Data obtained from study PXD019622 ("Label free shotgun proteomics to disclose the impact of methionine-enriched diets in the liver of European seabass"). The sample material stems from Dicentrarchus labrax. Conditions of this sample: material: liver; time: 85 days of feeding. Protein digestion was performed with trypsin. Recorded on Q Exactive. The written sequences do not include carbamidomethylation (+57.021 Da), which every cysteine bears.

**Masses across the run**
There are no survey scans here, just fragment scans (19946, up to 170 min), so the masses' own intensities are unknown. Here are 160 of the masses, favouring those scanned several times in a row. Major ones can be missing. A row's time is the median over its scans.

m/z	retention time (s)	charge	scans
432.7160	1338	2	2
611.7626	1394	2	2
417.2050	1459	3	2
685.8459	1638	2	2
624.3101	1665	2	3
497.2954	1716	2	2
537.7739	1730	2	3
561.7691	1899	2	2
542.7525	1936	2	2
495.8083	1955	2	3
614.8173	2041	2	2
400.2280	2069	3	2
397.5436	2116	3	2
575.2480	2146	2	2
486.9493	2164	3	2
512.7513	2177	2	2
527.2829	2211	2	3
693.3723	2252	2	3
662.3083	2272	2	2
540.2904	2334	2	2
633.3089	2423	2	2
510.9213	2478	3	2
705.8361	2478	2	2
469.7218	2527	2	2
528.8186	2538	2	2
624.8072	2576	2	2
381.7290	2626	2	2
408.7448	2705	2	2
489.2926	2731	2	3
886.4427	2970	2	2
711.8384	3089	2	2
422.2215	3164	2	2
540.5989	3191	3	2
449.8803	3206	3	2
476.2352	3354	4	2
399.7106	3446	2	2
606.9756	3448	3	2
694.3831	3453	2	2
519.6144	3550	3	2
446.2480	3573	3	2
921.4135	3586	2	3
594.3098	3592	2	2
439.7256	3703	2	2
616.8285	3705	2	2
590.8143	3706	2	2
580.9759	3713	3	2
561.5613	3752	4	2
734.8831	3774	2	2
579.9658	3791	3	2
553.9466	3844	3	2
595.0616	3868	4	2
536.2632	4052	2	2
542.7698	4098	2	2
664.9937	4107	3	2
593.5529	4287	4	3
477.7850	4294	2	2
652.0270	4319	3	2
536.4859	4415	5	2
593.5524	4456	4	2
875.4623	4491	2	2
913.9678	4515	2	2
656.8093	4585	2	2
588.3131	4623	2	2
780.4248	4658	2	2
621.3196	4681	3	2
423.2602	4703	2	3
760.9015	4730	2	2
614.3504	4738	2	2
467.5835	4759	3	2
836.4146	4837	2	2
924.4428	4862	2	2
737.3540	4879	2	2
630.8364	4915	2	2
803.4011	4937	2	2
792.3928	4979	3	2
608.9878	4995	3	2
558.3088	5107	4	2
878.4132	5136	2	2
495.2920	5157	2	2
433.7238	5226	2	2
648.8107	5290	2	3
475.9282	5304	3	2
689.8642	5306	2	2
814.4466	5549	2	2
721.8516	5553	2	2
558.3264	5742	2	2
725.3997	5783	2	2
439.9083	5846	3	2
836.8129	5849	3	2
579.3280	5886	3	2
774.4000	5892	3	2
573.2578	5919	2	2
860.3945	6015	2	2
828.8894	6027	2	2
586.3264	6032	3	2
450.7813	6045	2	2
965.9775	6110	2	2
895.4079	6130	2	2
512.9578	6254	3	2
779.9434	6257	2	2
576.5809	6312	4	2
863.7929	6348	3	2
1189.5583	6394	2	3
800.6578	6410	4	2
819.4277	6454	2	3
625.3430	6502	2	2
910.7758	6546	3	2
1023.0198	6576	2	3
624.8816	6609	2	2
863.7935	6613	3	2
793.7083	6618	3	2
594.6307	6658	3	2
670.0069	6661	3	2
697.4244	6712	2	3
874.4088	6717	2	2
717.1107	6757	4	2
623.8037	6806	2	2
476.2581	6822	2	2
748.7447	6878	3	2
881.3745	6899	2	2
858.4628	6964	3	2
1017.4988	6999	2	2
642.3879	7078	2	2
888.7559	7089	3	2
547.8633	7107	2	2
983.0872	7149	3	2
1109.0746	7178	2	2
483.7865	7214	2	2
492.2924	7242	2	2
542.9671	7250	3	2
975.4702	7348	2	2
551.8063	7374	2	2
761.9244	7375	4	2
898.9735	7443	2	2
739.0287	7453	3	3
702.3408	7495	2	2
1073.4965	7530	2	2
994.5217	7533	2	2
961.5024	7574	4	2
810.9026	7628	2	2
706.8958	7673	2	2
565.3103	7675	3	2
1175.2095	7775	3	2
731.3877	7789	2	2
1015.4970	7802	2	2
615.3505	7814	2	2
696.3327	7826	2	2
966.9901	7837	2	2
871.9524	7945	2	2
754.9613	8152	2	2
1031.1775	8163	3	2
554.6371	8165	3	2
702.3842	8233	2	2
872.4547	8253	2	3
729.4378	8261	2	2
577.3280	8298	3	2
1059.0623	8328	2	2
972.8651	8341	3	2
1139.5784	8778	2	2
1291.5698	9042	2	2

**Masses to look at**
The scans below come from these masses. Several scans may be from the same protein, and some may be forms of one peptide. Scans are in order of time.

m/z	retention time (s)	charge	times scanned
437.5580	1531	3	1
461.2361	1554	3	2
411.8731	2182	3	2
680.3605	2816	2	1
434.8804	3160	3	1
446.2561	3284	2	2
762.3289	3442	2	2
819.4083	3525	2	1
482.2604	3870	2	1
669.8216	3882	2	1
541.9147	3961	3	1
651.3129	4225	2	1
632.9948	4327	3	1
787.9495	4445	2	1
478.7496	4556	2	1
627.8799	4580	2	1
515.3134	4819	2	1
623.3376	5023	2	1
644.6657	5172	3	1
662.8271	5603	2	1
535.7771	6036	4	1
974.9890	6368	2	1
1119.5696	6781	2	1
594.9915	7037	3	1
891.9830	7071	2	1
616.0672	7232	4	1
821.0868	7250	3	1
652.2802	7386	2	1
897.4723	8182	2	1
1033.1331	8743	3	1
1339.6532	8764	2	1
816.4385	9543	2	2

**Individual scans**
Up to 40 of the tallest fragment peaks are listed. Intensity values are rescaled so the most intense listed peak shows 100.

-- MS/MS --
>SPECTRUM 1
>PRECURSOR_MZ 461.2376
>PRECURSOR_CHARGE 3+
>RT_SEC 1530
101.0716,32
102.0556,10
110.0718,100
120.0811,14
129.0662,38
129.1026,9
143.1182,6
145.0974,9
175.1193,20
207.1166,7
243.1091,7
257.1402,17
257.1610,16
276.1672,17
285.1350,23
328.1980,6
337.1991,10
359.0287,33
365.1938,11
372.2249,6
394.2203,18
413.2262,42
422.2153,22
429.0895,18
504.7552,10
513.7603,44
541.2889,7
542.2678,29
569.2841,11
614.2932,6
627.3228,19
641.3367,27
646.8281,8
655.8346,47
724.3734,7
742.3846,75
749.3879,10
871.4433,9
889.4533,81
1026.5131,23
Best hit: AGGGIHFTVEHTR (firm)
Interpreted peaks:
| m/z | ion |
|---|---|
| 101.07 | a2 |
| 102.06 | imm(E) |
| 110.07 | imm(H) |
| 120.08 | imm(F) |
| 129.07 | b2 |
| 175.12 | y1 |
| 207.12 | y3++ |
| 243.11 | b4 |
| 257.14 | int HF-CO |
| 276.17 | y2 |
| 285.14 | int HF |
| 365.19 | int GGIH |
| 413.23 | y3 |
| 504.76 | y8-H2O++ |
| 513.76 | y8++ |
| 542.27 | y4 |
| 627.32 | y11++ |
| 641.34 | y5 |
| 646.83 | y12-H2O++ |
| 655.83 | y12++ |
| 724.37 | y6-H2O |
| 742.38 | y6 |
| 871.44 | y7-H2O |
| 889.45 | y7 |
| 1026.51 | y8 |

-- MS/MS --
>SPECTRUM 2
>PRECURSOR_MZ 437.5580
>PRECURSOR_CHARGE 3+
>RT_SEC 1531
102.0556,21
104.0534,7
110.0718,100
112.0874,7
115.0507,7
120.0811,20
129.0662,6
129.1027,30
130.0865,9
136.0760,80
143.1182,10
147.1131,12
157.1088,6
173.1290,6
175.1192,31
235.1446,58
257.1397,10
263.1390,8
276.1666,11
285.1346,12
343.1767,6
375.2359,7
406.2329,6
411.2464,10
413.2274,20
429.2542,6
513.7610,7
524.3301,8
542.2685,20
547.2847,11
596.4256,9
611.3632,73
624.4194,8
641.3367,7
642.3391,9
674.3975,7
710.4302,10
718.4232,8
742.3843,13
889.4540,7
Relative to scan 1, this peptide measures about 71.04 Da lighter. Shared peaks include that scan's y1, y2, y3, y4, y5, y6, y7 and y8++.
Best hit: GGGIHFTVEHTR (firm)
Interpreted peaks:
| m/z | ion |
|---|---|
| 102.06 | imm(E) |
| 110.07 | imm(H) |
| 112.09 | imm(R-NH3) |
| 115.05 | b2 |
| 120.08 | imm(F) |
| 157.11 | y1-H2O |
| 175.12 | y1 |
| 276.17 | y2 |
| 413.23 | y3 |
| 513.76 | y8++ |
| 542.27 | y4 |
| 641.34 | y5 |
| 742.38 | y6 |
| 889.45 | y7 |

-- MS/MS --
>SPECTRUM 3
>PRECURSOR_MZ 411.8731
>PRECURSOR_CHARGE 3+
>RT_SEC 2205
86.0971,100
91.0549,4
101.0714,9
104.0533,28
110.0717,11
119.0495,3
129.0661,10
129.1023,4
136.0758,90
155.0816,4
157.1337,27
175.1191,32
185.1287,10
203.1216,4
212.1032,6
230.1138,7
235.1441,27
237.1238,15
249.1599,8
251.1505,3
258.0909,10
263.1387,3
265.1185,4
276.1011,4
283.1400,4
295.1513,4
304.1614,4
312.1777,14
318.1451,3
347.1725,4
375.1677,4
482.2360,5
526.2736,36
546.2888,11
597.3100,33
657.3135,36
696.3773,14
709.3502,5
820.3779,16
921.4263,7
Best hit: LAGATYMDVHR (firm)
Interpreted peaks:
| m/z | ion |
|---|---|
| 86.10 | imm(L/I) |
| 101.07 | int AG-CO |
| 104.05 | imm(M) |
| 110.07 | imm(H) |
| 129.07 | int AG |
| 136.08 | imm(Y) |
| 157.13 | a2 |
| 175.12 | y1 |
| 185.13 | b2 |
| 212.10 | int GAT-H2O |
| 230.11 | int GAT |
| 237.12 | int TY-CO |
| 265.12 | int TY |
| 295.15 | y2-NH3 |
| 312.18 | y2 |
| 526.27 | y4 |
| 657.31 | y5 |
| 820.38 | y6 |
| 921.43 | y7 |

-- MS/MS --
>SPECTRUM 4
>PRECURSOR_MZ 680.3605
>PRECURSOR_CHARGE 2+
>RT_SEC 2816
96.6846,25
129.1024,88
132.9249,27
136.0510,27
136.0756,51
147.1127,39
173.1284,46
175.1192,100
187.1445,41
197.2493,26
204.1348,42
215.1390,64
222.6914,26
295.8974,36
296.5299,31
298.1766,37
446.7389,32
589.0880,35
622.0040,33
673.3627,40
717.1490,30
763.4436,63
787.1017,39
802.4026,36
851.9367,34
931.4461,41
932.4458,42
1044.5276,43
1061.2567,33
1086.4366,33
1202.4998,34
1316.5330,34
Best hit: LTTLEEQEIQR (firm)
Interpreted peaks:
| m/z | ion |
|---|---|
| 175.12 | y1 |
| 187.14 | a2 |
| 215.14 | b2 |
| 298.18 | b3-H2O |
| 673.36 | y5 |
| 802.40 | y6 |
| 931.45 | y7 |
| 932.45 | y7 iso1 |
| 1044.53 | y8 |

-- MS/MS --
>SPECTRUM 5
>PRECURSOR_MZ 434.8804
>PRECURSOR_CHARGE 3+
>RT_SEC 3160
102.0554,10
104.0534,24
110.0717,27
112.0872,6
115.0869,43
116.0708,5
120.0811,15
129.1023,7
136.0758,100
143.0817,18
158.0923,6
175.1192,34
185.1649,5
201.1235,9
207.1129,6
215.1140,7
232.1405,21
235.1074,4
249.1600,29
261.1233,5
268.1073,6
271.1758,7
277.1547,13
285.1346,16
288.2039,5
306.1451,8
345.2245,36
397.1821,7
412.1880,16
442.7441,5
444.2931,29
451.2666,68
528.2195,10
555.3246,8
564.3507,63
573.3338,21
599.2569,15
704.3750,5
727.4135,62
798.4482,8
Best hit: FHQDAMEVLGR (firm)
Interpreted peaks:
| m/z | ion |
|---|---|
| 102.06 | imm(E) |
| 104.05 | imm(M) |
| 110.07 | imm(H) |
| 112.09 | imm(R-NH3) |
| 120.08 | imm(F) |
| 158.09 | y1-NH3 |
| 175.12 | y1 |
| 215.11 | y2-NH3 |
| 232.14 | y2 |
| 285.13 | b2 |
| 345.22 | y3 |
| 444.29 | y4 |
| 528.22 | b4 |
| 555.32 | y5-H2O |
| 573.33 | y5 |
| 599.26 | b5 |
| 704.38 | y6 |

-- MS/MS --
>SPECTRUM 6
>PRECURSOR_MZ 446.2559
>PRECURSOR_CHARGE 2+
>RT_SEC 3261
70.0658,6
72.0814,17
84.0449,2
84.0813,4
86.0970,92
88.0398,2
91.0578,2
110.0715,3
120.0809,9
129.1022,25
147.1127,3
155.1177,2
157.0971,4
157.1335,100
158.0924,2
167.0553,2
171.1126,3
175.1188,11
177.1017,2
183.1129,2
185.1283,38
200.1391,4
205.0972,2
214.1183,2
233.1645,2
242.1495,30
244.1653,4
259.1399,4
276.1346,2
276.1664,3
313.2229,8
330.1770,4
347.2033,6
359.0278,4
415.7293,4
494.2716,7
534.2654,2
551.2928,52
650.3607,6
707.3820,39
Best hit: ALGVGFATR (fair); else AIGVGFATR (speculative)
The I/L forms fit the peaks equally well.
Interpreted peaks (top candidate):
| m/z | ion |
|---|---|
| 72.08 | imm(V) |
| 86.10 | imm(L/I) |
| 120.08 | imm(F) |
| 129.10 | int GV-CO |
| 157.10 | int GV |
| 157.13 | a2 |
| 158.09 | y1-NH3 |
| 171.11 | int LG |
| 175.12 | y1 |
| 177.10 | int GF-CO |
| 185.13 | b2 |
| 205.10 | int GF |
| 214.12 | int GVG |
| 242.15 | b3 |
| 259.14 | y2-NH3 |
| 276.13 | int GFA |
| 276.17 | y2 |
| 330.18 | y3-NH3 |
| 347.20 | y3 |
| 494.27 | y4 |
| 534.27 | y5-NH3 |
| 551.29 | y5 |
| 650.36 | y6 |
| 707.38 | y7 |

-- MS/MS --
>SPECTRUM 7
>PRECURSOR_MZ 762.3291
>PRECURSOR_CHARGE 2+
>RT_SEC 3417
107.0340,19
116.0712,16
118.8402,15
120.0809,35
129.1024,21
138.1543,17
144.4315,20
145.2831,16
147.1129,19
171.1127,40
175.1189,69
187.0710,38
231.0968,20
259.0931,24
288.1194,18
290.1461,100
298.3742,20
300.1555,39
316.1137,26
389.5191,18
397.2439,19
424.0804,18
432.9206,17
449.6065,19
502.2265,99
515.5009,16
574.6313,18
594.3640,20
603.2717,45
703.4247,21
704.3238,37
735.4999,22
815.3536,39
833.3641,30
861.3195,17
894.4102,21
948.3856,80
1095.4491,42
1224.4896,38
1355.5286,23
Best hit: LGEEFDETTPDDR (firm)
Interpreted peaks:
| m/z | ion |
|---|---|
| 120.08 | imm(F) |
| 171.11 | b2 |
| 175.12 | y1 |
| 187.07 | int GE |
| 231.10 | int ET |
| 259.09 | int EE |
| 290.15 | y2 |
| 300.16 | b3 |
| 316.11 | int GEE |
| 502.23 | y4 |
| 603.27 | y5 |
| 704.32 | y6 |
| 815.35 | y7-H2O |
| 833.36 | y7 |
| 948.39 | y8 |
| 1095.45 | y9 |
| 1224.49 | y10 |

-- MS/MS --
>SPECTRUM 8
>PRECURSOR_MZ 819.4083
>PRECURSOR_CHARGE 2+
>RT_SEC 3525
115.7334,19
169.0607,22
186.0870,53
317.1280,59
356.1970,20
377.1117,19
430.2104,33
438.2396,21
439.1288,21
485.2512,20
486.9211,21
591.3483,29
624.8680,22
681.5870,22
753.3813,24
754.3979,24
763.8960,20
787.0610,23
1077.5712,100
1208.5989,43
Best hit: GQMLMPNIGYGSNKK (good)
Interpreted peaks:
| m/z | ion |
|---|---|
| 169.06 | b2-NH3 |
| 186.09 | b2 |
| 317.13 | b3 |
| 430.21 | b4 |
| 753.38 | y7 |
| 1077.57 | y10 |
| 1208.60 | y11 |

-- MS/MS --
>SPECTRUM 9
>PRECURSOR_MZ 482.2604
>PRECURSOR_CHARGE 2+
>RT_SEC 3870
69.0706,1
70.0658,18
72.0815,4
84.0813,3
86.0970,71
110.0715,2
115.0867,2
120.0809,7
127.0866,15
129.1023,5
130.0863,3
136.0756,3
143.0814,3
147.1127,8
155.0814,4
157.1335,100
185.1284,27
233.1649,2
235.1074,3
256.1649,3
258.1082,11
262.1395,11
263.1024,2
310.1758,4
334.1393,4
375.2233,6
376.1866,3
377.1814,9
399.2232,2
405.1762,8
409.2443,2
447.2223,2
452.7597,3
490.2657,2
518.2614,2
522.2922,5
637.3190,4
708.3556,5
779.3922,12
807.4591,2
Best hit: AIAADFIDK (firm)
Interpreted peaks:
| m/z | ion |
|---|---|
| 84.08 | imm(K-NH3) |
| 86.10 | imm(L/I) |
| 115.09 | int AA-CO |
| 120.08 | imm(F) |
| 129.10 | y1-H2O |
| 130.09 | y1-NH3 |
| 143.08 | int AA |
| 147.11 | y1 |
| 157.13 | a2 |
| 185.13 | b2 |
| 235.11 | int DF-CO |
| 256.16 | b3 |
| 258.11 | int AAD |
| 262.14 | y2 |
| 263.10 | int DF |
| 334.14 | int ADF |
| 375.22 | y3 |
| 376.19 | int DFI |
| 405.18 | int AADF |
| 447.22 | int ADFI |
| 522.29 | y4 |
| 637.32 | y5 |
| 708.36 | y6 |
| 779.39 | y7 |

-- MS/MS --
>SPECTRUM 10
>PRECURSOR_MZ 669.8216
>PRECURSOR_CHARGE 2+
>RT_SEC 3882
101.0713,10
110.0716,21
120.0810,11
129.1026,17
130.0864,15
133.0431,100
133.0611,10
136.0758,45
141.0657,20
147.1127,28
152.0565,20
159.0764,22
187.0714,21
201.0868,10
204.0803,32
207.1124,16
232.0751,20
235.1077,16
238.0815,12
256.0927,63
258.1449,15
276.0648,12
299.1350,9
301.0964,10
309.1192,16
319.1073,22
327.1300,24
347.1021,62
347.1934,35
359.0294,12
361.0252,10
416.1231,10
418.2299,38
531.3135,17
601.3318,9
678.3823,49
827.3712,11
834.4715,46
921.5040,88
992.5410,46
Best hit: ADCASGVFLAAEK (firm)
Interpreted peaks:
| m/z | ion |
|---|---|
| 120.08 | imm(F) |
| 129.10 | y1-H2O |
| 130.09 | y1-NH3 |
| 133.04 | imm(C(cam)) |
| 147.11 | y1 |
| 159.08 | a2 |
| 187.07 | b2 |
| 201.09 | int AE |
| 204.08 | int CA-CO |
| 232.08 | int CA |
| 258.14 | y2-H2O |
| 276.06 | int DC |
| 319.11 | a3 |
| 347.10 | b3 |
| 347.19 | y3 |
| 418.23 | y4 |
| 531.31 | y5 |
| 678.38 | y6 |
| 834.47 | y8 |
| 921.50 | y9 |
| 992.54 | y10 |

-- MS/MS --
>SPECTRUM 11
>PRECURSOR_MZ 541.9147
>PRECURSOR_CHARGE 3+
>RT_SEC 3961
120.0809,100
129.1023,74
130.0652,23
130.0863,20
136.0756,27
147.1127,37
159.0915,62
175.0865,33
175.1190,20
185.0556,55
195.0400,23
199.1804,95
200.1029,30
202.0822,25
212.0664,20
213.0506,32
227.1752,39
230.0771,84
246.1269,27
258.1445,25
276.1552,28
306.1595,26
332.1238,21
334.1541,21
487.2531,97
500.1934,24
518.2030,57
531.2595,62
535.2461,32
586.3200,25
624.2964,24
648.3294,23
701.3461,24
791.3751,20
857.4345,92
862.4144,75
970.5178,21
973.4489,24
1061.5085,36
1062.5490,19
Best hit: DNFWAQAEKEEEK (firm)
Interpreted peaks:
| m/z | ion |
|---|---|
| 120.08 | imm(F) |
| 129.10 | y1-H2O |
| 130.09 | y1-NH3 |
| 147.11 | y1 |
| 159.09 | imm(W) |
| 200.10 | int AQ |
| 202.08 | a2 |
| 212.07 | b2-H2O |
| 213.05 | b2-NH3 |
| 230.08 | b2 |
| 258.14 | y2-H2O |
| 276.16 | y2 |
| 306.16 | int FW-CO |
| 334.15 | int FW |
| 531.26 | y9++ |
| 624.30 | y10++ |
| 791.38 | y6 |
| 862.41 | y7 |
| 973.45 | y8-NH3 |
| 1061.51 | y9 |
Likely interfering peptide: ILGVDVPQDK (2+, m/z 542.31): b2 227.18, y4 487.25, y5 586.32, y6 701.35, y8 857.43, y9 970.52

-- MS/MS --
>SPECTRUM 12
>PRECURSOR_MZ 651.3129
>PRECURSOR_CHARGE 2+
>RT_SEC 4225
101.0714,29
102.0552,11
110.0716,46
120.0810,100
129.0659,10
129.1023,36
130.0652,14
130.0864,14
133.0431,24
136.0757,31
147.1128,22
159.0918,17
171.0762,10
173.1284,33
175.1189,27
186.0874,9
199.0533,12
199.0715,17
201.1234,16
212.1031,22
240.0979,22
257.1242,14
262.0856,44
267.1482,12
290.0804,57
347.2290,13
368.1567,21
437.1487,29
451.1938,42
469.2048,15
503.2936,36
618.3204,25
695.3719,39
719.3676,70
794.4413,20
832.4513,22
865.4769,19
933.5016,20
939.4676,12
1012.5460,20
Best hit: CEFAVGYQSLK (firm)
Interpreted peaks:
| m/z | ion |
|---|---|
| 101.07 | imm(Q) |
| 102.06 | imm(E) |
| 120.08 | imm(F) |
| 129.10 | y1-H2O |
| 130.09 | y1-NH3 |
| 133.04 | a1 |
| 136.08 | imm(Y) |
| 147.11 | y1 |
| 173.13 | int SL-CO |
| 201.12 | int SL |
| 262.09 | a2 |
| 290.08 | b2 |
| 347.23 | y3 |
| 437.15 | b3 |
| 695.37 | y6 |
| 794.44 | y7 |
| 865.48 | y8 |
| 1012.55 | y9 |

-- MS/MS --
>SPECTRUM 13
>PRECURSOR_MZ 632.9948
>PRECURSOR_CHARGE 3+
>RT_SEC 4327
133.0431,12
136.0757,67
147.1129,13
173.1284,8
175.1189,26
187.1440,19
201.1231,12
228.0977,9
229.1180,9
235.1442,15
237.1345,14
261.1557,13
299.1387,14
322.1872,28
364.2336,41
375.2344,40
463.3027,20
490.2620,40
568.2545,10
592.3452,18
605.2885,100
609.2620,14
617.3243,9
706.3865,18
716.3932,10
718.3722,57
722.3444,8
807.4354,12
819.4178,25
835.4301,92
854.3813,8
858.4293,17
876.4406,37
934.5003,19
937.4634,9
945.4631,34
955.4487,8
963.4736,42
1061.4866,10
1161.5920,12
Best hit: ILHVEGGEVSGTIDDSIR (firm)
Interpreted peaks:
| m/z | ion |
|---|---|
| 173.13 | int SI-CO |
| 175.12 | y1 |
| 201.12 | int SI |
| 229.12 | int VE |
| 237.13 | int HV |
| 364.23 | b3 |
| 375.23 | y3 |
| 463.30 | b4 |
| 490.26 | y4 |
| 592.35 | b5 |
| 605.29 | y5 |
| 706.39 | b7 |
| 718.37 | y6 |
| 807.44 | a8 |
| 819.42 | y7 |
| 835.43 | b8 |
| 858.43 | y8-H2O |
| 876.44 | y8 |
| 934.50 | b9 |
| 945.46 | y9-H2O |
| 963.47 | y9 |
| 1161.59 | b12-H2O |

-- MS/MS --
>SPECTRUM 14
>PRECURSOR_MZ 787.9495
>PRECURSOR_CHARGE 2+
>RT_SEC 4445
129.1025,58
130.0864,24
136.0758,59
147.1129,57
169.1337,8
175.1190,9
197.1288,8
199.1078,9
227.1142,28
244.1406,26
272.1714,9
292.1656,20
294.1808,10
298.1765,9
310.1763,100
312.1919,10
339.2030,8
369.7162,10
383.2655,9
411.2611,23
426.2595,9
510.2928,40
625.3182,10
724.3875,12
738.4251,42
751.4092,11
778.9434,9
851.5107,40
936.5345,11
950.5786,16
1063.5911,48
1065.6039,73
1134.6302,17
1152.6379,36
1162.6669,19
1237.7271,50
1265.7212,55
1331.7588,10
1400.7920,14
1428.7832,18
Best hit: SRPLQGVIVDSIYK (firm)
Interpreted peaks:
| m/z | ion |
|---|---|
| 129.10 | y1-H2O |
| 130.09 | y1-NH3 |
| 136.08 | imm(Y) |
| 147.11 | y1 |
| 227.11 | b2-NH3 |
| 244.14 | b2 |
| 292.17 | y2-H2O |
| 310.18 | y2 |
| 339.20 | int PLQ |
| 369.72 | b7++ |
| 426.26 | b8++ |
| 510.29 | y4 |
| 625.32 | y5 |
| 724.39 | y6 |
| 738.43 | b7 |
| 778.94 | prec-H2O++ |
| 851.51 | b8 |
| 936.53 | y8 |
| 950.58 | b9 |
| 1065.60 | b10 |
| 1134.63 | b11-H2O |
| 1152.64 | b11 |
| 1237.73 | a12 |
| 1265.72 | b12 |
| 1331.76 | y12 |
| 1400.79 | a13 |
| 1428.78 | b13 |

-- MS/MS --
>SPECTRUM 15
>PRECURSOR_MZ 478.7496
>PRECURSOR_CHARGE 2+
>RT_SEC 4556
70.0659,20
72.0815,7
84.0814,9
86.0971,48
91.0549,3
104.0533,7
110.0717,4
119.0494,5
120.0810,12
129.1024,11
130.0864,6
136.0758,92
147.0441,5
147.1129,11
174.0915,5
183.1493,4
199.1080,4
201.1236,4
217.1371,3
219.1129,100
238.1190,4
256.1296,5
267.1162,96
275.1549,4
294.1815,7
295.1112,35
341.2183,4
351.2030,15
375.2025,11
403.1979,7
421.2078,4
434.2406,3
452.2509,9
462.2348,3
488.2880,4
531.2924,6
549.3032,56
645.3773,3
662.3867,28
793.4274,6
Best hit: YMLPTGFK (firm)
Interpreted peaks:
| m/z | ion |
|---|---|
| 70.07 | imm(P) |
| 84.08 | imm(K-NH3) |
| 86.10 | imm(L/I) |
| 104.05 | imm(M) |
| 120.08 | imm(F) |
| 129.10 | y1-H2O |
| 130.09 | y1-NH3 |
| 136.08 | imm(Y) |
| 147.11 | y1 |
| 199.11 | int PT |
| 238.12 | int PTG-H2O |
| 256.13 | int PTG |
| 267.12 | a2 |
| 275.15 | y5++ |
| 294.18 | y2 |
| 295.11 | b2 |
| 351.20 | y3 |
| 403.20 | int PTGF |
| 434.24 | y4-H2O |
| 452.25 | y4 |
| 531.29 | y5-H2O |
| 549.30 | y5 |
| 662.39 | y6 |
| 793.43 | y7 |

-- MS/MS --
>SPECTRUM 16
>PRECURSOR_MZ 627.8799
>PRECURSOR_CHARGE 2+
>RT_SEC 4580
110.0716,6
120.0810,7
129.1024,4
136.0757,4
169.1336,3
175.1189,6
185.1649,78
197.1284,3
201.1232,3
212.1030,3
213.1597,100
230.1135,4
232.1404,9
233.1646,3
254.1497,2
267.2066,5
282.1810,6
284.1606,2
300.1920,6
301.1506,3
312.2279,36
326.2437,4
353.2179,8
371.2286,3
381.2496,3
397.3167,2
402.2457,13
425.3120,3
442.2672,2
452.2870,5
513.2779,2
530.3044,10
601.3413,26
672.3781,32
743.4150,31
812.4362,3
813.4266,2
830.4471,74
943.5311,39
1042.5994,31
Best hit: VIVLSAAAQGIGR (firm)
Interpreted peaks:
| m/z | ion |
|---|---|
| 175.12 | y1 |
| 185.16 | a2 |
| 201.12 | int LS |
| 212.10 | int SAA-H2O |
| 213.16 | b2 |
| 230.11 | int SAA |
| 232.14 | y2 |
| 282.18 | int VLS-H2O |
| 300.19 | int VLS |
| 301.15 | int SAAA |
| 312.23 | b3 |
| 326.24 | int IVL |
| 371.23 | int VLSA |
| 397.32 | a4 |
| 402.25 | y4 |
| 425.31 | b4 |
| 513.28 | y5-NH3 |
| 530.30 | y5 |
| 601.34 | y6 |
| 672.38 | y7 |
| 743.42 | y8 |
| 812.44 | y9-H2O |
| 813.43 | y9-NH3 |
| 830.45 | y9 |
| 943.53 | y10 |
| 1042.60 | y11 |

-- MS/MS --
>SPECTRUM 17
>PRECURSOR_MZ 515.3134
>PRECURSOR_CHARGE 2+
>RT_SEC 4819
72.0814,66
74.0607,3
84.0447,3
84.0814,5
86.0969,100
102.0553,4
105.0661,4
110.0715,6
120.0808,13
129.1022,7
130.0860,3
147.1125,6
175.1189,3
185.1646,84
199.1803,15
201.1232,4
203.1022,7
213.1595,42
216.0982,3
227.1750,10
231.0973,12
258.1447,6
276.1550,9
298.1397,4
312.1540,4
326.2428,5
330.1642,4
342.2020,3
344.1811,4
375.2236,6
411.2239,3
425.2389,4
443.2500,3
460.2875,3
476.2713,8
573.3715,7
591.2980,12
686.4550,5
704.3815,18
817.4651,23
Best hit: VLLLDTVEK (firm)
Interpreted peaks:
| m/z | ion |
|---|---|
| 72.08 | imm(V) |
| 74.06 | imm(T) |
| 84.04 | imm(E-H2O) |
| 84.08 | imm(K-NH3) |
| 86.10 | imm(L/I) |
| 102.06 | imm(E) |
| 129.10 | y1-H2O |
| 130.09 | y1-NH3 |
| 147.11 | y1 |
| 185.16 | a2 |
| 199.18 | int LL-CO |
| 201.12 | int TV |
| 213.16 | b2 |
| 227.18 | int LL |
| 258.14 | y2-H2O |
| 276.16 | y2 |
| 312.15 | int LDT-H2O |
| 326.24 | b3 |
| 330.16 | int LDT |
| 342.20 | int LLD |
| 344.18 | y6-NH3++ |
| 375.22 | y3 |
| 443.25 | int LLDT |
| 476.27 | y4 |
| 591.30 | y5 |
| 704.38 | y6 |
| 817.47 | y7 |

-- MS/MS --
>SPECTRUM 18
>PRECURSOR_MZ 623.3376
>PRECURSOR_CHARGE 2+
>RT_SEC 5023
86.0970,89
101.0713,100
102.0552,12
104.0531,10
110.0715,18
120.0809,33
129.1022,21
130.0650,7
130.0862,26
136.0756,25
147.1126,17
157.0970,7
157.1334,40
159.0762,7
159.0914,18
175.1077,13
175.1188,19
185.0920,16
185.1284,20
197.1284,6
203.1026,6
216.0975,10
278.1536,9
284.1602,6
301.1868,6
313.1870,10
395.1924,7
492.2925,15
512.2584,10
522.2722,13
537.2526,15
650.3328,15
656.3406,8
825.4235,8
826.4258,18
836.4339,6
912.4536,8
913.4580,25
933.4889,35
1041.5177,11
Best hit: ALQPSVLMQMK (firm)
Interpreted peaks:
| m/z | ion |
|---|---|
| 86.10 | imm(L/I) |
| 101.07 | imm(Q) |
| 104.05 | imm(M) |
| 129.10 | y1-H2O |
| 130.09 | y1-NH3 |
| 147.11 | y1 |
| 157.10 | int PS-CO |
| 157.13 | a2 |
| 185.09 | int PS |
| 185.13 | b2 |
| 278.15 | y2 |
| 284.16 | int PSV |
| 313.19 | b3 |
| 522.27 | y9-H2O++ |
| 537.25 | y4 |
| 650.33 | y5 |
| 656.34 | int PSVLMQ |
| 836.43 | y7 |
| 933.49 | y8 |

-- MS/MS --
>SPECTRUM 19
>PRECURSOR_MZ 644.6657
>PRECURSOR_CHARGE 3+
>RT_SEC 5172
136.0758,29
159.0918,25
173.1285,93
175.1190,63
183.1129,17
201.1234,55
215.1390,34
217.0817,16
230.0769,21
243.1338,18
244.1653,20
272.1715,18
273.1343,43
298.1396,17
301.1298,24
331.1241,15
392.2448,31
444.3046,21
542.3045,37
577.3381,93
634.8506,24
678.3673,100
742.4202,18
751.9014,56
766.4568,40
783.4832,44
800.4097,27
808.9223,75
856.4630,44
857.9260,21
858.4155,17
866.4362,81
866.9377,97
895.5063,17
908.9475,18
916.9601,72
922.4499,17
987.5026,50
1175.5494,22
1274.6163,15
Best hit: VTDNFSDLQEPLELRR (firm)
Interpreted peaks:
| m/z | ion |
|---|---|
| 173.13 | a2 |
| 175.12 | y1 |
| 183.11 | b2-H2O |
| 201.12 | b2 |
| 215.14 | int LE-CO |
| 217.08 | int TD |
| 230.08 | int DN |
| 243.13 | int LE |
| 298.14 | b3-H2O |
| 331.12 | int TDN |
| 392.24 | y6++ |
| 444.30 | y3 |
| 577.34 | y9++ |
| 634.85 | y10++ |
| 678.37 | y11++ |
| 751.90 | y12++ |
| 766.46 | y6-NH3 |
| 783.48 | y6 |
| 800.41 | y13-NH3++ |
| 808.92 | y13++ |
| 857.93 | y14-NH3++ |
| 866.44 | y14++ |
| 866.94 | y14++ iso1 |
| 895.51 | y7-NH3 |
| 916.96 | y15++ |

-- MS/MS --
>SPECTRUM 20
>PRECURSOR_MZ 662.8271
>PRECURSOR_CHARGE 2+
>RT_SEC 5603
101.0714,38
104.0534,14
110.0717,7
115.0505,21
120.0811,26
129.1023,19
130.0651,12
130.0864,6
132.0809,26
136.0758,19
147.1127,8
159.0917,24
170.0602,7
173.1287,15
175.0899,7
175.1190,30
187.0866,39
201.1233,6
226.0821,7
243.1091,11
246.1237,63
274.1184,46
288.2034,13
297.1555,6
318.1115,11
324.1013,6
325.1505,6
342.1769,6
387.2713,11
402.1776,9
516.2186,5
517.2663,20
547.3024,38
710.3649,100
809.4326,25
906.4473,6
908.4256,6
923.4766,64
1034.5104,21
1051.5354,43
Best hit: SWQNVYCVLR (firm)
Interpreted peaks:
| m/z | ion |
|---|---|
| 101.07 | imm(Q) |
| 136.08 | imm(Y) |
| 159.09 | imm(W) |
| 175.12 | y1 |
| 243.11 | int QN |
| 246.12 | a2 |
| 274.12 | b2 |
| 288.20 | y2 |
| 324.10 | int YC |
| 342.18 | int QNV |
| 387.27 | y3 |
| 402.18 | b3 |
| 516.22 | b4 |
| 547.30 | y4 |
| 710.36 | y5 |
| 809.43 | y6 |
| 906.45 | y7-NH3 |
| 923.48 | y7 |
| 1034.51 | y8-NH3 |
| 1051.54 | y8 |

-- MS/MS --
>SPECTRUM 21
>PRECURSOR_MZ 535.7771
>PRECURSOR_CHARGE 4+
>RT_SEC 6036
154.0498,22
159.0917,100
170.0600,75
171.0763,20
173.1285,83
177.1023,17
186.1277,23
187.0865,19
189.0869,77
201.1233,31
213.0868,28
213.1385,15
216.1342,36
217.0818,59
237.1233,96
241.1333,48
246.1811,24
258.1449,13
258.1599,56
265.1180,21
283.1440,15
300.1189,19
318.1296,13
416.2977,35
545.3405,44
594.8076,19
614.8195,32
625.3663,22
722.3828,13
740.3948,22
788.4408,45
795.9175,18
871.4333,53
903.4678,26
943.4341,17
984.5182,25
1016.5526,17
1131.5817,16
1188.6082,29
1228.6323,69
Best hit: WVTYFSKPDIDGWELRK (firm)
Interpreted peaks:
| m/z | ion |
|---|---|
| 159.09 | imm(W) |
| 258.16 | a2 |
| 416.30 | y3 |
| 545.34 | y4 |
| 614.82 | y10++ |
| 722.38 | y12++ |
| 788.44 | y6 |
| 795.92 | y13++ |
| 903.47 | y7 |
| 1016.55 | y8 |
| 1131.58 | y9 |
| 1228.63 | y10 |
Likely interfering peptide: SETVGFIMDHLEVK (3+, m/z 535.60): b2 217.08, y2 246.18, b3 318.13, y5 625.37, y6 740.39, y7 871.43, y8 984.52, y10 1188.61

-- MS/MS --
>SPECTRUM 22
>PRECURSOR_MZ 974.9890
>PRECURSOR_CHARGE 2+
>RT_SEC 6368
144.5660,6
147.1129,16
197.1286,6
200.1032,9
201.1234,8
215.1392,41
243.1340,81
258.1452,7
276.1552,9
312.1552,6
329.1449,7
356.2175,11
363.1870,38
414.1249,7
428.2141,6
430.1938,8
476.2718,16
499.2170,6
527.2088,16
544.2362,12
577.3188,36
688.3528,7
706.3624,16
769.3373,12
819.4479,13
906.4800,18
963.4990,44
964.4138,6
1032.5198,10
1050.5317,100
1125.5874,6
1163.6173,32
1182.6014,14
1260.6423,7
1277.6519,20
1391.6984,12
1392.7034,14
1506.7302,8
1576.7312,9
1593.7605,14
Best hit: ELLEKQGIDMKQEMEK (tentative)
Interpreted peaks:
| m/z | ion |
|---|---|
| 147.11 | y1 |
| 215.14 | a2 |
| 243.13 | b2 |
| 258.15 | y2-H2O |
| 276.16 | y2 |
| 356.22 | b3 |
| 1576.73 | y13-NH3 |
| 1593.76 | y13 |

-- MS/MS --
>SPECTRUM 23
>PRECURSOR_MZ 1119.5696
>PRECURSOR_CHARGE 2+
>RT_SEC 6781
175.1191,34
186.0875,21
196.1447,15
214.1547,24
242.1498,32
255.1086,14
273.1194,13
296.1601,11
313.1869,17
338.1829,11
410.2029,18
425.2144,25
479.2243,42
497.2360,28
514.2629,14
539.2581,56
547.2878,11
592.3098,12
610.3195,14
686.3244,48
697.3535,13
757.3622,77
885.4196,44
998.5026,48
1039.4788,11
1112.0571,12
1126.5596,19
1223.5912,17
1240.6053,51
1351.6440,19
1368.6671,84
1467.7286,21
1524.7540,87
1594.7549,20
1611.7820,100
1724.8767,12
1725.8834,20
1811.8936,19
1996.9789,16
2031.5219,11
Best hit: QLANSLSGVQNQLQAFNSYR (firm)
Interpreted peaks:
| m/z | ion |
|---|---|
| 175.12 | y1 |
| 186.09 | int AN |
| 214.15 | a2 |
| 242.15 | b2 |
| 255.11 | int ANS-H2O |
| 273.12 | int ANS |
| 296.16 | b3-NH3 |
| 313.19 | b3 |
| 338.18 | y2 |
| 410.20 | b4-NH3 |
| 425.21 | y3 |
| 497.24 | b5-NH3 |
| 514.26 | b5 |
| 539.26 | y4 |
| 610.32 | b6-NH3 |
| 686.32 | y5 |
| 697.35 | b7-NH3 |
| 757.36 | y6 |
| 885.42 | y7 |
| 998.50 | y8 |
| 1126.56 | y9 |
| 1223.59 | b12-NH3 |
| 1351.64 | y11-NH3 |
| 1368.67 | y11 |
| 1467.73 | y12 |
| 1524.75 | y13 |
| 1594.75 | y14-NH3 |
| 1611.78 | y14 |
| 1724.88 | y15 |
| 1725.88 | y15 iso1 |
| 1811.89 | y16 |
| 1996.98 | y18 |

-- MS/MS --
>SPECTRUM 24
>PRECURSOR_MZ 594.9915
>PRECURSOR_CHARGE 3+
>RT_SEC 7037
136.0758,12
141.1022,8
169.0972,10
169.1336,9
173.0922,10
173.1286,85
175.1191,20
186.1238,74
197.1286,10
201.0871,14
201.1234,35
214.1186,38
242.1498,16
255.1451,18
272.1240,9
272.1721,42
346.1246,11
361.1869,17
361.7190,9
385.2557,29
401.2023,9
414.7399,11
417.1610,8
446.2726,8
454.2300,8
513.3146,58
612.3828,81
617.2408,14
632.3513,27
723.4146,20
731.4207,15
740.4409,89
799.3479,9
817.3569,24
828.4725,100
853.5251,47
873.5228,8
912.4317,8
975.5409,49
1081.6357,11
Best hit: TVAEATEDILQVQLPR (firm)
Interpreted peaks:
| m/z | ion |
|---|---|
| 173.09 | int AT |
| 173.13 | a2 |
| 175.12 | y1 |
| 201.09 | int AE |
| 201.12 | b2 |
| 242.15 | int LQ |
| 255.15 | y2-NH3 |
| 272.12 | int AEA |
| 272.17 | y2 |
| 346.12 | int TED |
| 385.26 | y3 |
| 401.20 | b4 |
| 417.16 | int ATED |
| 454.23 | b5-H2O |
| 513.31 | y4 |
| 612.38 | y5 |
| 723.41 | y6-NH3 |
| 740.44 | y6 |
| 799.35 | b8-H2O |
| 817.36 | b8 |
| 853.53 | y7 |
| 912.43 | b9-H2O |
| 1081.64 | y9 |

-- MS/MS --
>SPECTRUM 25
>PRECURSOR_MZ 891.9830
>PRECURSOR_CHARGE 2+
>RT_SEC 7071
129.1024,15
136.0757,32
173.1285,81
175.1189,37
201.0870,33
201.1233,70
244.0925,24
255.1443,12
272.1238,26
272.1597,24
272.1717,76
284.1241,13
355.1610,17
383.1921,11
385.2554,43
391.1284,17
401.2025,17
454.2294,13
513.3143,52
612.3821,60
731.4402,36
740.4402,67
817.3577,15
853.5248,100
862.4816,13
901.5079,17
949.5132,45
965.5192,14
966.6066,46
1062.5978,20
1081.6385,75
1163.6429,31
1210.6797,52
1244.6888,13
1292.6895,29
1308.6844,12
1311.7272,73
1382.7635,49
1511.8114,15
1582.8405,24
Same neutral mass as scan 24, at another charge. Shared peaks include that scan's y1, y2, y3, y4, y5, y6, y7 and y9.
Best hit: TVAEATEDILQVQLPR (firm)
Interpreted peaks:
| m/z | ion |
|---|---|
| 173.13 | a2 |
| 175.12 | y1 |
| 201.09 | int AE |
| 201.12 | b2 |
| 255.14 | y2-NH3 |
| 272.12 | int AEA |
| 272.16 | b3 |
| 272.17 | y2 |
| 383.19 | b4-H2O |
| 385.26 | y3 |
| 401.20 | b4 |
| 454.23 | b5-H2O |
| 513.31 | y4 |
| 612.38 | y5 |
| 740.44 | y6 |
| 817.36 | b8 |
| 853.52 | y7 |
| 966.61 | y8 |
| 1081.64 | y9 |
| 1210.68 | y10 |
| 1311.73 | y11 |
| 1382.76 | y12 |
| 1582.84 | y14 |

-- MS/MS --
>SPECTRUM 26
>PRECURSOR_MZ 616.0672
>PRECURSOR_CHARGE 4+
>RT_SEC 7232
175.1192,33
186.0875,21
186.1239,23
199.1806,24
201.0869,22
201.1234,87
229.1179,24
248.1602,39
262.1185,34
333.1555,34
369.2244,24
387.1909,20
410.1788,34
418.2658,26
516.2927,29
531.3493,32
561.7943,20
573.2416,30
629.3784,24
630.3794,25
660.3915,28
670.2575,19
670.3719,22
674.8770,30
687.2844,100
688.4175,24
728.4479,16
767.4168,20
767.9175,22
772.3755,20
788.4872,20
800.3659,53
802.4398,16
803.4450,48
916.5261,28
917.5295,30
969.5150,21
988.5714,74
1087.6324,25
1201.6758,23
Best hit: SNAHYNLQNAFNVAEKELGLTK (firm)
Interpreted peaks:
| m/z | ion |
|---|---|
| 186.09 | int NA |
| 201.09 | int AE |
| 201.12 | y4-NH3++ |
| 248.16 | y2 |
| 262.12 | int FN |
| 333.16 | int NAF |
| 410.18 | b4 |
| 418.27 | y4 |
| 531.35 | y5 |
| 573.24 | b5 |
| 660.39 | y6 |
| 670.26 | b6-NH3 |
| 674.88 | y12++ |
| 687.28 | b6 |
| 767.42 | y14++ |
| 767.92 | y14++ iso1 |
| 772.38 | a7 |
| 788.49 | y7 |
| 800.37 | b7 |
| 917.53 | y8 |
| 988.57 | y9 |
| 1087.63 | y10 |
| 1201.68 | y11 |

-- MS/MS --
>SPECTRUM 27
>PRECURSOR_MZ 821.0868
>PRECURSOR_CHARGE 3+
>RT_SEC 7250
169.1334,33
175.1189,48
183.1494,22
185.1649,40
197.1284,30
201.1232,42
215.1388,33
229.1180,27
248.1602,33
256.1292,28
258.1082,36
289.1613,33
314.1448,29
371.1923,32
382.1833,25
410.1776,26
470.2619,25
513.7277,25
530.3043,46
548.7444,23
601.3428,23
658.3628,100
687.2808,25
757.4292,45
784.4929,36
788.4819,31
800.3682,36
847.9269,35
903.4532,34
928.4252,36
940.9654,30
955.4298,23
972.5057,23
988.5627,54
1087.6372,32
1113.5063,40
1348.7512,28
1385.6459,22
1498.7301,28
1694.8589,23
Same neutral mass as scan 26, at another charge and at about the same time. Shared peaks include that scan's b4, b6, b7, y2, y7, y9 and y10.
Best hit: SNAHYNLQNAFNVAEKELGLTK (good)
Interpreted peaks:
| m/z | ion |
|---|---|
| 201.12 | y4-NH3++ |
| 248.16 | y2 |
| 314.14 | int QNA |
| 382.18 | a4 |
| 410.18 | b4 |
| 548.74 | b10-NH3++ |
| 601.34 | y11++ |
| 687.28 | b6 |
| 788.48 | y7 |
| 800.37 | b7 |
| 928.43 | b8 |
| 988.56 | y9 |
| 1087.64 | y10 |
| 1113.51 | b10 |
| 1348.75 | y12 |

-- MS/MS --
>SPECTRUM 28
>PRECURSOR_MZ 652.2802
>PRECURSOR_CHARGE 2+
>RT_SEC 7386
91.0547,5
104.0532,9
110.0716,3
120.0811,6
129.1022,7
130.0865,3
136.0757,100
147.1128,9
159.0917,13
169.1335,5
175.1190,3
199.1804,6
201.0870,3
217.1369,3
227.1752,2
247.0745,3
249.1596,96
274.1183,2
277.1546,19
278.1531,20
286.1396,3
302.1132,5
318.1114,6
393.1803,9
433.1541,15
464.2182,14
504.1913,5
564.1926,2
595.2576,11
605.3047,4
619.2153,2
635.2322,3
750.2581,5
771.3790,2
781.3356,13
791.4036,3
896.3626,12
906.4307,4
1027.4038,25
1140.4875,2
Best hit: YIMDWMADMK (firm)
Interpreted peaks:
| m/z | ion |
|---|---|
| 104.05 | imm(M) |
| 129.10 | y1-H2O |
| 130.09 | y1-NH3 |
| 136.08 | imm(Y) |
| 147.11 | y1 |
| 159.09 | imm(W) |
| 247.07 | int MD |
| 249.16 | a2 |
| 274.12 | int DW-CO |
| 277.15 | b2 |
| 278.15 | y2 |
| 302.11 | int DW |
| 318.11 | int MAD |
| 393.18 | y3 |
| 433.15 | int MDW |
| 464.22 | y4 |
| 504.19 | int DWMA |
| 564.19 | int MDWM |
| 595.26 | y5 |
| 781.34 | y6 |
| 896.36 | y7 |
| 1027.40 | y8 |
| 1140.49 | y9 |

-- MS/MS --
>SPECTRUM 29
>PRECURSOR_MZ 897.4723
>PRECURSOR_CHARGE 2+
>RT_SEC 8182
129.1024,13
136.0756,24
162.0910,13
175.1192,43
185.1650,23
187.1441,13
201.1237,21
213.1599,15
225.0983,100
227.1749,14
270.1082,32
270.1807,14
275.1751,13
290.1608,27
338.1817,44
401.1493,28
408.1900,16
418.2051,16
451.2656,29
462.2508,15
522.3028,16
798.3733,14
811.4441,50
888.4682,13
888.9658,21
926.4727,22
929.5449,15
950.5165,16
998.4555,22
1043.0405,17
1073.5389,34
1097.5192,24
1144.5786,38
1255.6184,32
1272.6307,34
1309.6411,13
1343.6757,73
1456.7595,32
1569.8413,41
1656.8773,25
Best hit: HSLLAQAFDFQTFLR (firm)
Interpreted peaks:
| m/z | ion |
|---|---|
| 175.12 | y1 |
| 201.12 | int SL |
| 225.10 | b2 |
| 227.17 | int LL |
| 338.18 | b3 |
| 418.21 | int AQAF |
| 451.27 | b4 |
| 522.30 | b5 |
| 811.44 | y6 |
| 888.47 | prec-H2O++ |
| 888.97 | prec-H2O++ iso1 |
| 926.47 | y7 |
| 1073.54 | y8 |
| 1144.58 | y9 |
| 1255.62 | y10-NH3 |
| 1272.63 | y10 |
| 1343.68 | y11 |
| 1456.76 | y12 |
| 1569.84 | y13 |
| 1656.88 | y14 |

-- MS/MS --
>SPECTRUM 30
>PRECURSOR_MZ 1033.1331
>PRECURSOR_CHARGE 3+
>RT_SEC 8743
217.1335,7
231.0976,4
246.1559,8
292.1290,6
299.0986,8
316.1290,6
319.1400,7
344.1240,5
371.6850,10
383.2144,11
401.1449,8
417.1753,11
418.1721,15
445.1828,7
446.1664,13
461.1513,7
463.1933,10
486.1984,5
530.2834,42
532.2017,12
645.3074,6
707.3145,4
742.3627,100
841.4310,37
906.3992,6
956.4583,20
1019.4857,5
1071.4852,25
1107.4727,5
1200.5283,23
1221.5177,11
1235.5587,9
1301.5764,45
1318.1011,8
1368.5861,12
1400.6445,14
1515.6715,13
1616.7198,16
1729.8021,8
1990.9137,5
Best hit: SGFGNPFGDDLGGFLTDVTEDDVPDFHAR (firm)
Interpreted peaks:
| m/z | ion |
|---|---|
| 231.10 | int TE |
| 246.16 | y2 |
| 292.13 | b3 |
| 319.14 | int FGN |
| 371.69 | y6++ |
| 383.21 | y3 |
| 417.18 | int PFGD |
| 445.18 | b5-H2O |
| 446.17 | b5-NH3 |
| 461.15 | int TEDD |
| 463.19 | b5 |
| 530.28 | y4 |
| 532.20 | int PFGDD |
| 645.31 | y5 |
| 707.31 | b7 |
| 742.36 | y6 |
| 841.43 | y7 |
| 956.46 | y8 |
| 1071.49 | y9 |
| 1107.47 | b11 |
| 1200.53 | y10 |
| 1221.52 | b13 |
| 1301.58 | y11 |
| 1318.10 | y24++ |
| 1368.59 | b14 |
| 1400.64 | y12 |
| 1515.67 | y13 |
| 1616.72 | y14 |
| 1729.80 | y15 |
| 1990.91 | y18 |

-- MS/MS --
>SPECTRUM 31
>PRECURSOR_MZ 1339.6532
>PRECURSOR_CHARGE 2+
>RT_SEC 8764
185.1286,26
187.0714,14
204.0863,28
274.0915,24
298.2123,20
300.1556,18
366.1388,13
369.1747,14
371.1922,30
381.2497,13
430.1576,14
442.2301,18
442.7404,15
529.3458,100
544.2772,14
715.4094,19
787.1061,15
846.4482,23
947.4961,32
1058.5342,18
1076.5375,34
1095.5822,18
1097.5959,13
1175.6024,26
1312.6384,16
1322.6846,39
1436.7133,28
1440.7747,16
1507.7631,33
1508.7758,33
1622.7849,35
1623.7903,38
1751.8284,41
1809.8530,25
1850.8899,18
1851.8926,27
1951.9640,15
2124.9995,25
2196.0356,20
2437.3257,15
Best hit: LALADAGDTVEDANFVETMADAGILR (firm)
Interpreted peaks:
| m/z | ion |
|---|---|
| 185.13 | b2 |
| 187.07 | int AD |
| 298.21 | b3 |
| 300.16 | int LAD |
| 371.19 | int ALAD |
| 430.16 | int EDAN |
| 529.35 | y5 |
| 715.41 | y7 |
| 846.45 | y8 |
| 947.50 | y9 |
| 1058.53 | y10-H2O |
| 1076.54 | y10 |
| 1175.60 | y11 |
| 1322.68 | y12 |
| 1436.71 | y13 |
| 1507.76 | y14 |
| 1508.78 | y14 iso1 |
| 1622.78 | y15 |
| 1623.79 | y15 iso1 |
| 1751.83 | y16 |
| 1850.89 | y17 |
| 1851.89 | y17 iso1 |
| 1951.96 | y18 |

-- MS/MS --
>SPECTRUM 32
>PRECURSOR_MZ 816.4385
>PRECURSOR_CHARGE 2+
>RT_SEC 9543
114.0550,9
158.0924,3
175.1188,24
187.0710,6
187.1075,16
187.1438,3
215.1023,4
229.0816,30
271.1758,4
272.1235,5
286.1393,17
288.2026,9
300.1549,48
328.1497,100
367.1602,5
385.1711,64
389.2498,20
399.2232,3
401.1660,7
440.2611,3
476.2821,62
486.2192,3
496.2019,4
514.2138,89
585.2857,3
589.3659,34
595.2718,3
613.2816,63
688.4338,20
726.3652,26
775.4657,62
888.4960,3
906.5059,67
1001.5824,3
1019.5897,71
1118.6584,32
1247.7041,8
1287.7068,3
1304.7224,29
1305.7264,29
Best hit: [Acetyl]-ADVGEVLMSVLSTIR (firm)
Interpreted peaks:
| m/z | ion |
|---|---|
| 114.06 | b1 |
| 158.09 | y1-NH3 |
| 175.12 | y1 |
| 187.07 | int GE |
| 187.11 | int SV |
| 215.10 | int DV |
| 229.08 | b2 |
| 271.18 | y2-NH3 |
| 272.12 | int DVG |
| 286.14 | int VGE |
| 288.20 | y2 |
| 300.15 | a3 |
| 328.15 | b3 |
| 367.16 | b4-H2O |
| 385.17 | b4 |
| 389.25 | y3 |
| 399.22 | int GEVL |
| 401.17 | int DVGE |
| 476.28 | y4 |
| 486.22 | a5 |
| 496.20 | b5-H2O |
| 514.21 | b5 |
| 585.29 | a6 |
| 589.37 | y5 |
| 595.27 | b6-H2O |
| 613.28 | b6 |
| 688.43 | y6 |
| 726.37 | b7 |
| 775.47 | y7 |
| 888.50 | y8-H2O |
| 906.51 | y8 |
| 1001.58 | y9-H2O |
| 1019.59 | y9 |
| 1118.66 | y10 |
| 1247.70 | y11 |
| 1287.71 | y12-NH3 |
| 1304.72 | y12 |
| 1305.73 | y12 iso1 |

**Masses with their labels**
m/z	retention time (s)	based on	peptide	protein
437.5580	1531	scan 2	GGGIHFTVEHTR	amdhd1
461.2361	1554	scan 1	AGGGIHFTVEHTR	amdhd1
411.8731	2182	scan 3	LAGATYMDVHR	amdhd1
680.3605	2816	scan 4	LTTLEEQEIQR	sptbn2
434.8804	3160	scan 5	FHQDAMEVLGR	sptbn2
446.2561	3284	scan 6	ALGVGFATR (I or L uncertain)	fabp7a
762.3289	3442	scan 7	LGEEFDETTPDDR	fabp7a
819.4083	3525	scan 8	GQMLMPNIGYGSNKK	rpl32
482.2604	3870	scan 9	AIAADFIDK	Dehydrogenase/reductase SDR family member 6 (A0A8C4DI87)
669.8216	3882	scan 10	ADCASGVFLAAEK	ap1g1
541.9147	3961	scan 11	DNFWAQAEKEEEK	dbnlb
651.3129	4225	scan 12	CEFAVGYQSLK	Leucine--tRNA ligase, cytoplasmic (A0A8C4GK88)
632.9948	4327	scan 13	ILHVEGGEVSGTIDDSIR	gne
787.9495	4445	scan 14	SRPLQGVIVDSIYK	fga
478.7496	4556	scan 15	YMLPTGFK	rpl32
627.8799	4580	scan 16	VIVLSAAAQGIGR	Dehydrogenase/reductase SDR family member 6 (A0A8C4DI87)
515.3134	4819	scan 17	VLLLDTVEK	sptbn2
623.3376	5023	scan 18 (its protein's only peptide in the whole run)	ALQPSVLMQMK	commd5 (rests on one peptide)
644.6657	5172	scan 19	VTDNFSDLQEPLELRR	sptbn2
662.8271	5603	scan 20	SWQNVYCVLR	sptbn2
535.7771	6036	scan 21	WVTYFSKPDIDGWELRK	Cytochrome c oxidase subunit 5A, mitochondrial (A0A8C4NX19)
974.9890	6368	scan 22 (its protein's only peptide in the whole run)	ELLEKQGIDMKQEMEK (uncertain)	kif1b, if the peptide is right (rests on one peptide)
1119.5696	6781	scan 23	QLANSLSGVQNQLQAFNSYR	sptbn2
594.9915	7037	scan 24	TVAEATEDILQVQLPR	amdhd1
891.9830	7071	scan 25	TVAEATEDILQVQLPR	amdhd1
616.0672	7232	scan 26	SNAHYNLQNAFNVAEKELGLTK	sptbn2
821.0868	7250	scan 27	SNAHYNLQNAFNVAEKELGLTK	sptbn2
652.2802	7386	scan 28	YIMDWMADMK	sptbn2
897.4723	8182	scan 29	HSLLAQAFDFQTFLR	sptbn2
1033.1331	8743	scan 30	SGFGNPFGDDLGGFLTDVTEDDVPDFHAR	fga
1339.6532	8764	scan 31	LALADAGDTVEDANFVETMADAGILR	Leucine--tRNA ligase, cytoplasmic (A0A8C4GK88)
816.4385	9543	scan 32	[Acetyl]-ADVGEVLMSVLSTIR	Ubiquitin carboxyl-terminal hydrolase (A0A8C4E3Q0)

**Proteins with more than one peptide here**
- Scans 1, 2, 3, 24 and 25: 4 peptides of Probable imidazolonepropionase (amdhd1, A0A8P4KDE5). These scans cover residues 104-127 and 199-214 of its 432 residues.
- Scans 4, 5, 17, 19, 20, 23, 26, 27, 28 and 29: 9 peptides of Spectrin beta chain (sptbn2, A0A8C4DBY1). These scans cover residues 266-287, 367-386, 577-586, 1200-1214, 1501-1516, 1847-1857, 1942-1950, 2116-2126 and 2247-2256 of its 2388 residues.
- Scans 6 and 7: 2 peptides of Cellular retinoic acid-binding protein 1 (fabp7a, A0A8P4KRT7). These scans cover residues 23-31 and 67-79 of its 132 residues.
- Scans 8 and 15: 2 peptides of 60S ribosomal protein L32 (rpl32, A0A8C4HSH6). These scans cover residues 63-77 and 80-87 of its 147 residues.
- Scans 9 and 16: 2 peptides of Dehydrogenase/reductase SDR family member 6 (A0A8C4DI87). These scans cover residues 32-44 and 184-192 of its 269 residues.
- Scans 12 and 31: 2 peptides of Leucine--tRNA ligase, cytoplasmic (LOC127363473, A0A8C4GK88). These scans cover residues 180-190 and 858-883 of its 1293 residues.
- Scans 14 and 30: 2 peptides of Fibrinogen C-terminal domain-containing protein (fga, A0A8C4DM08). These scans cover residues 220-233 and 416-444 of its 696 residues.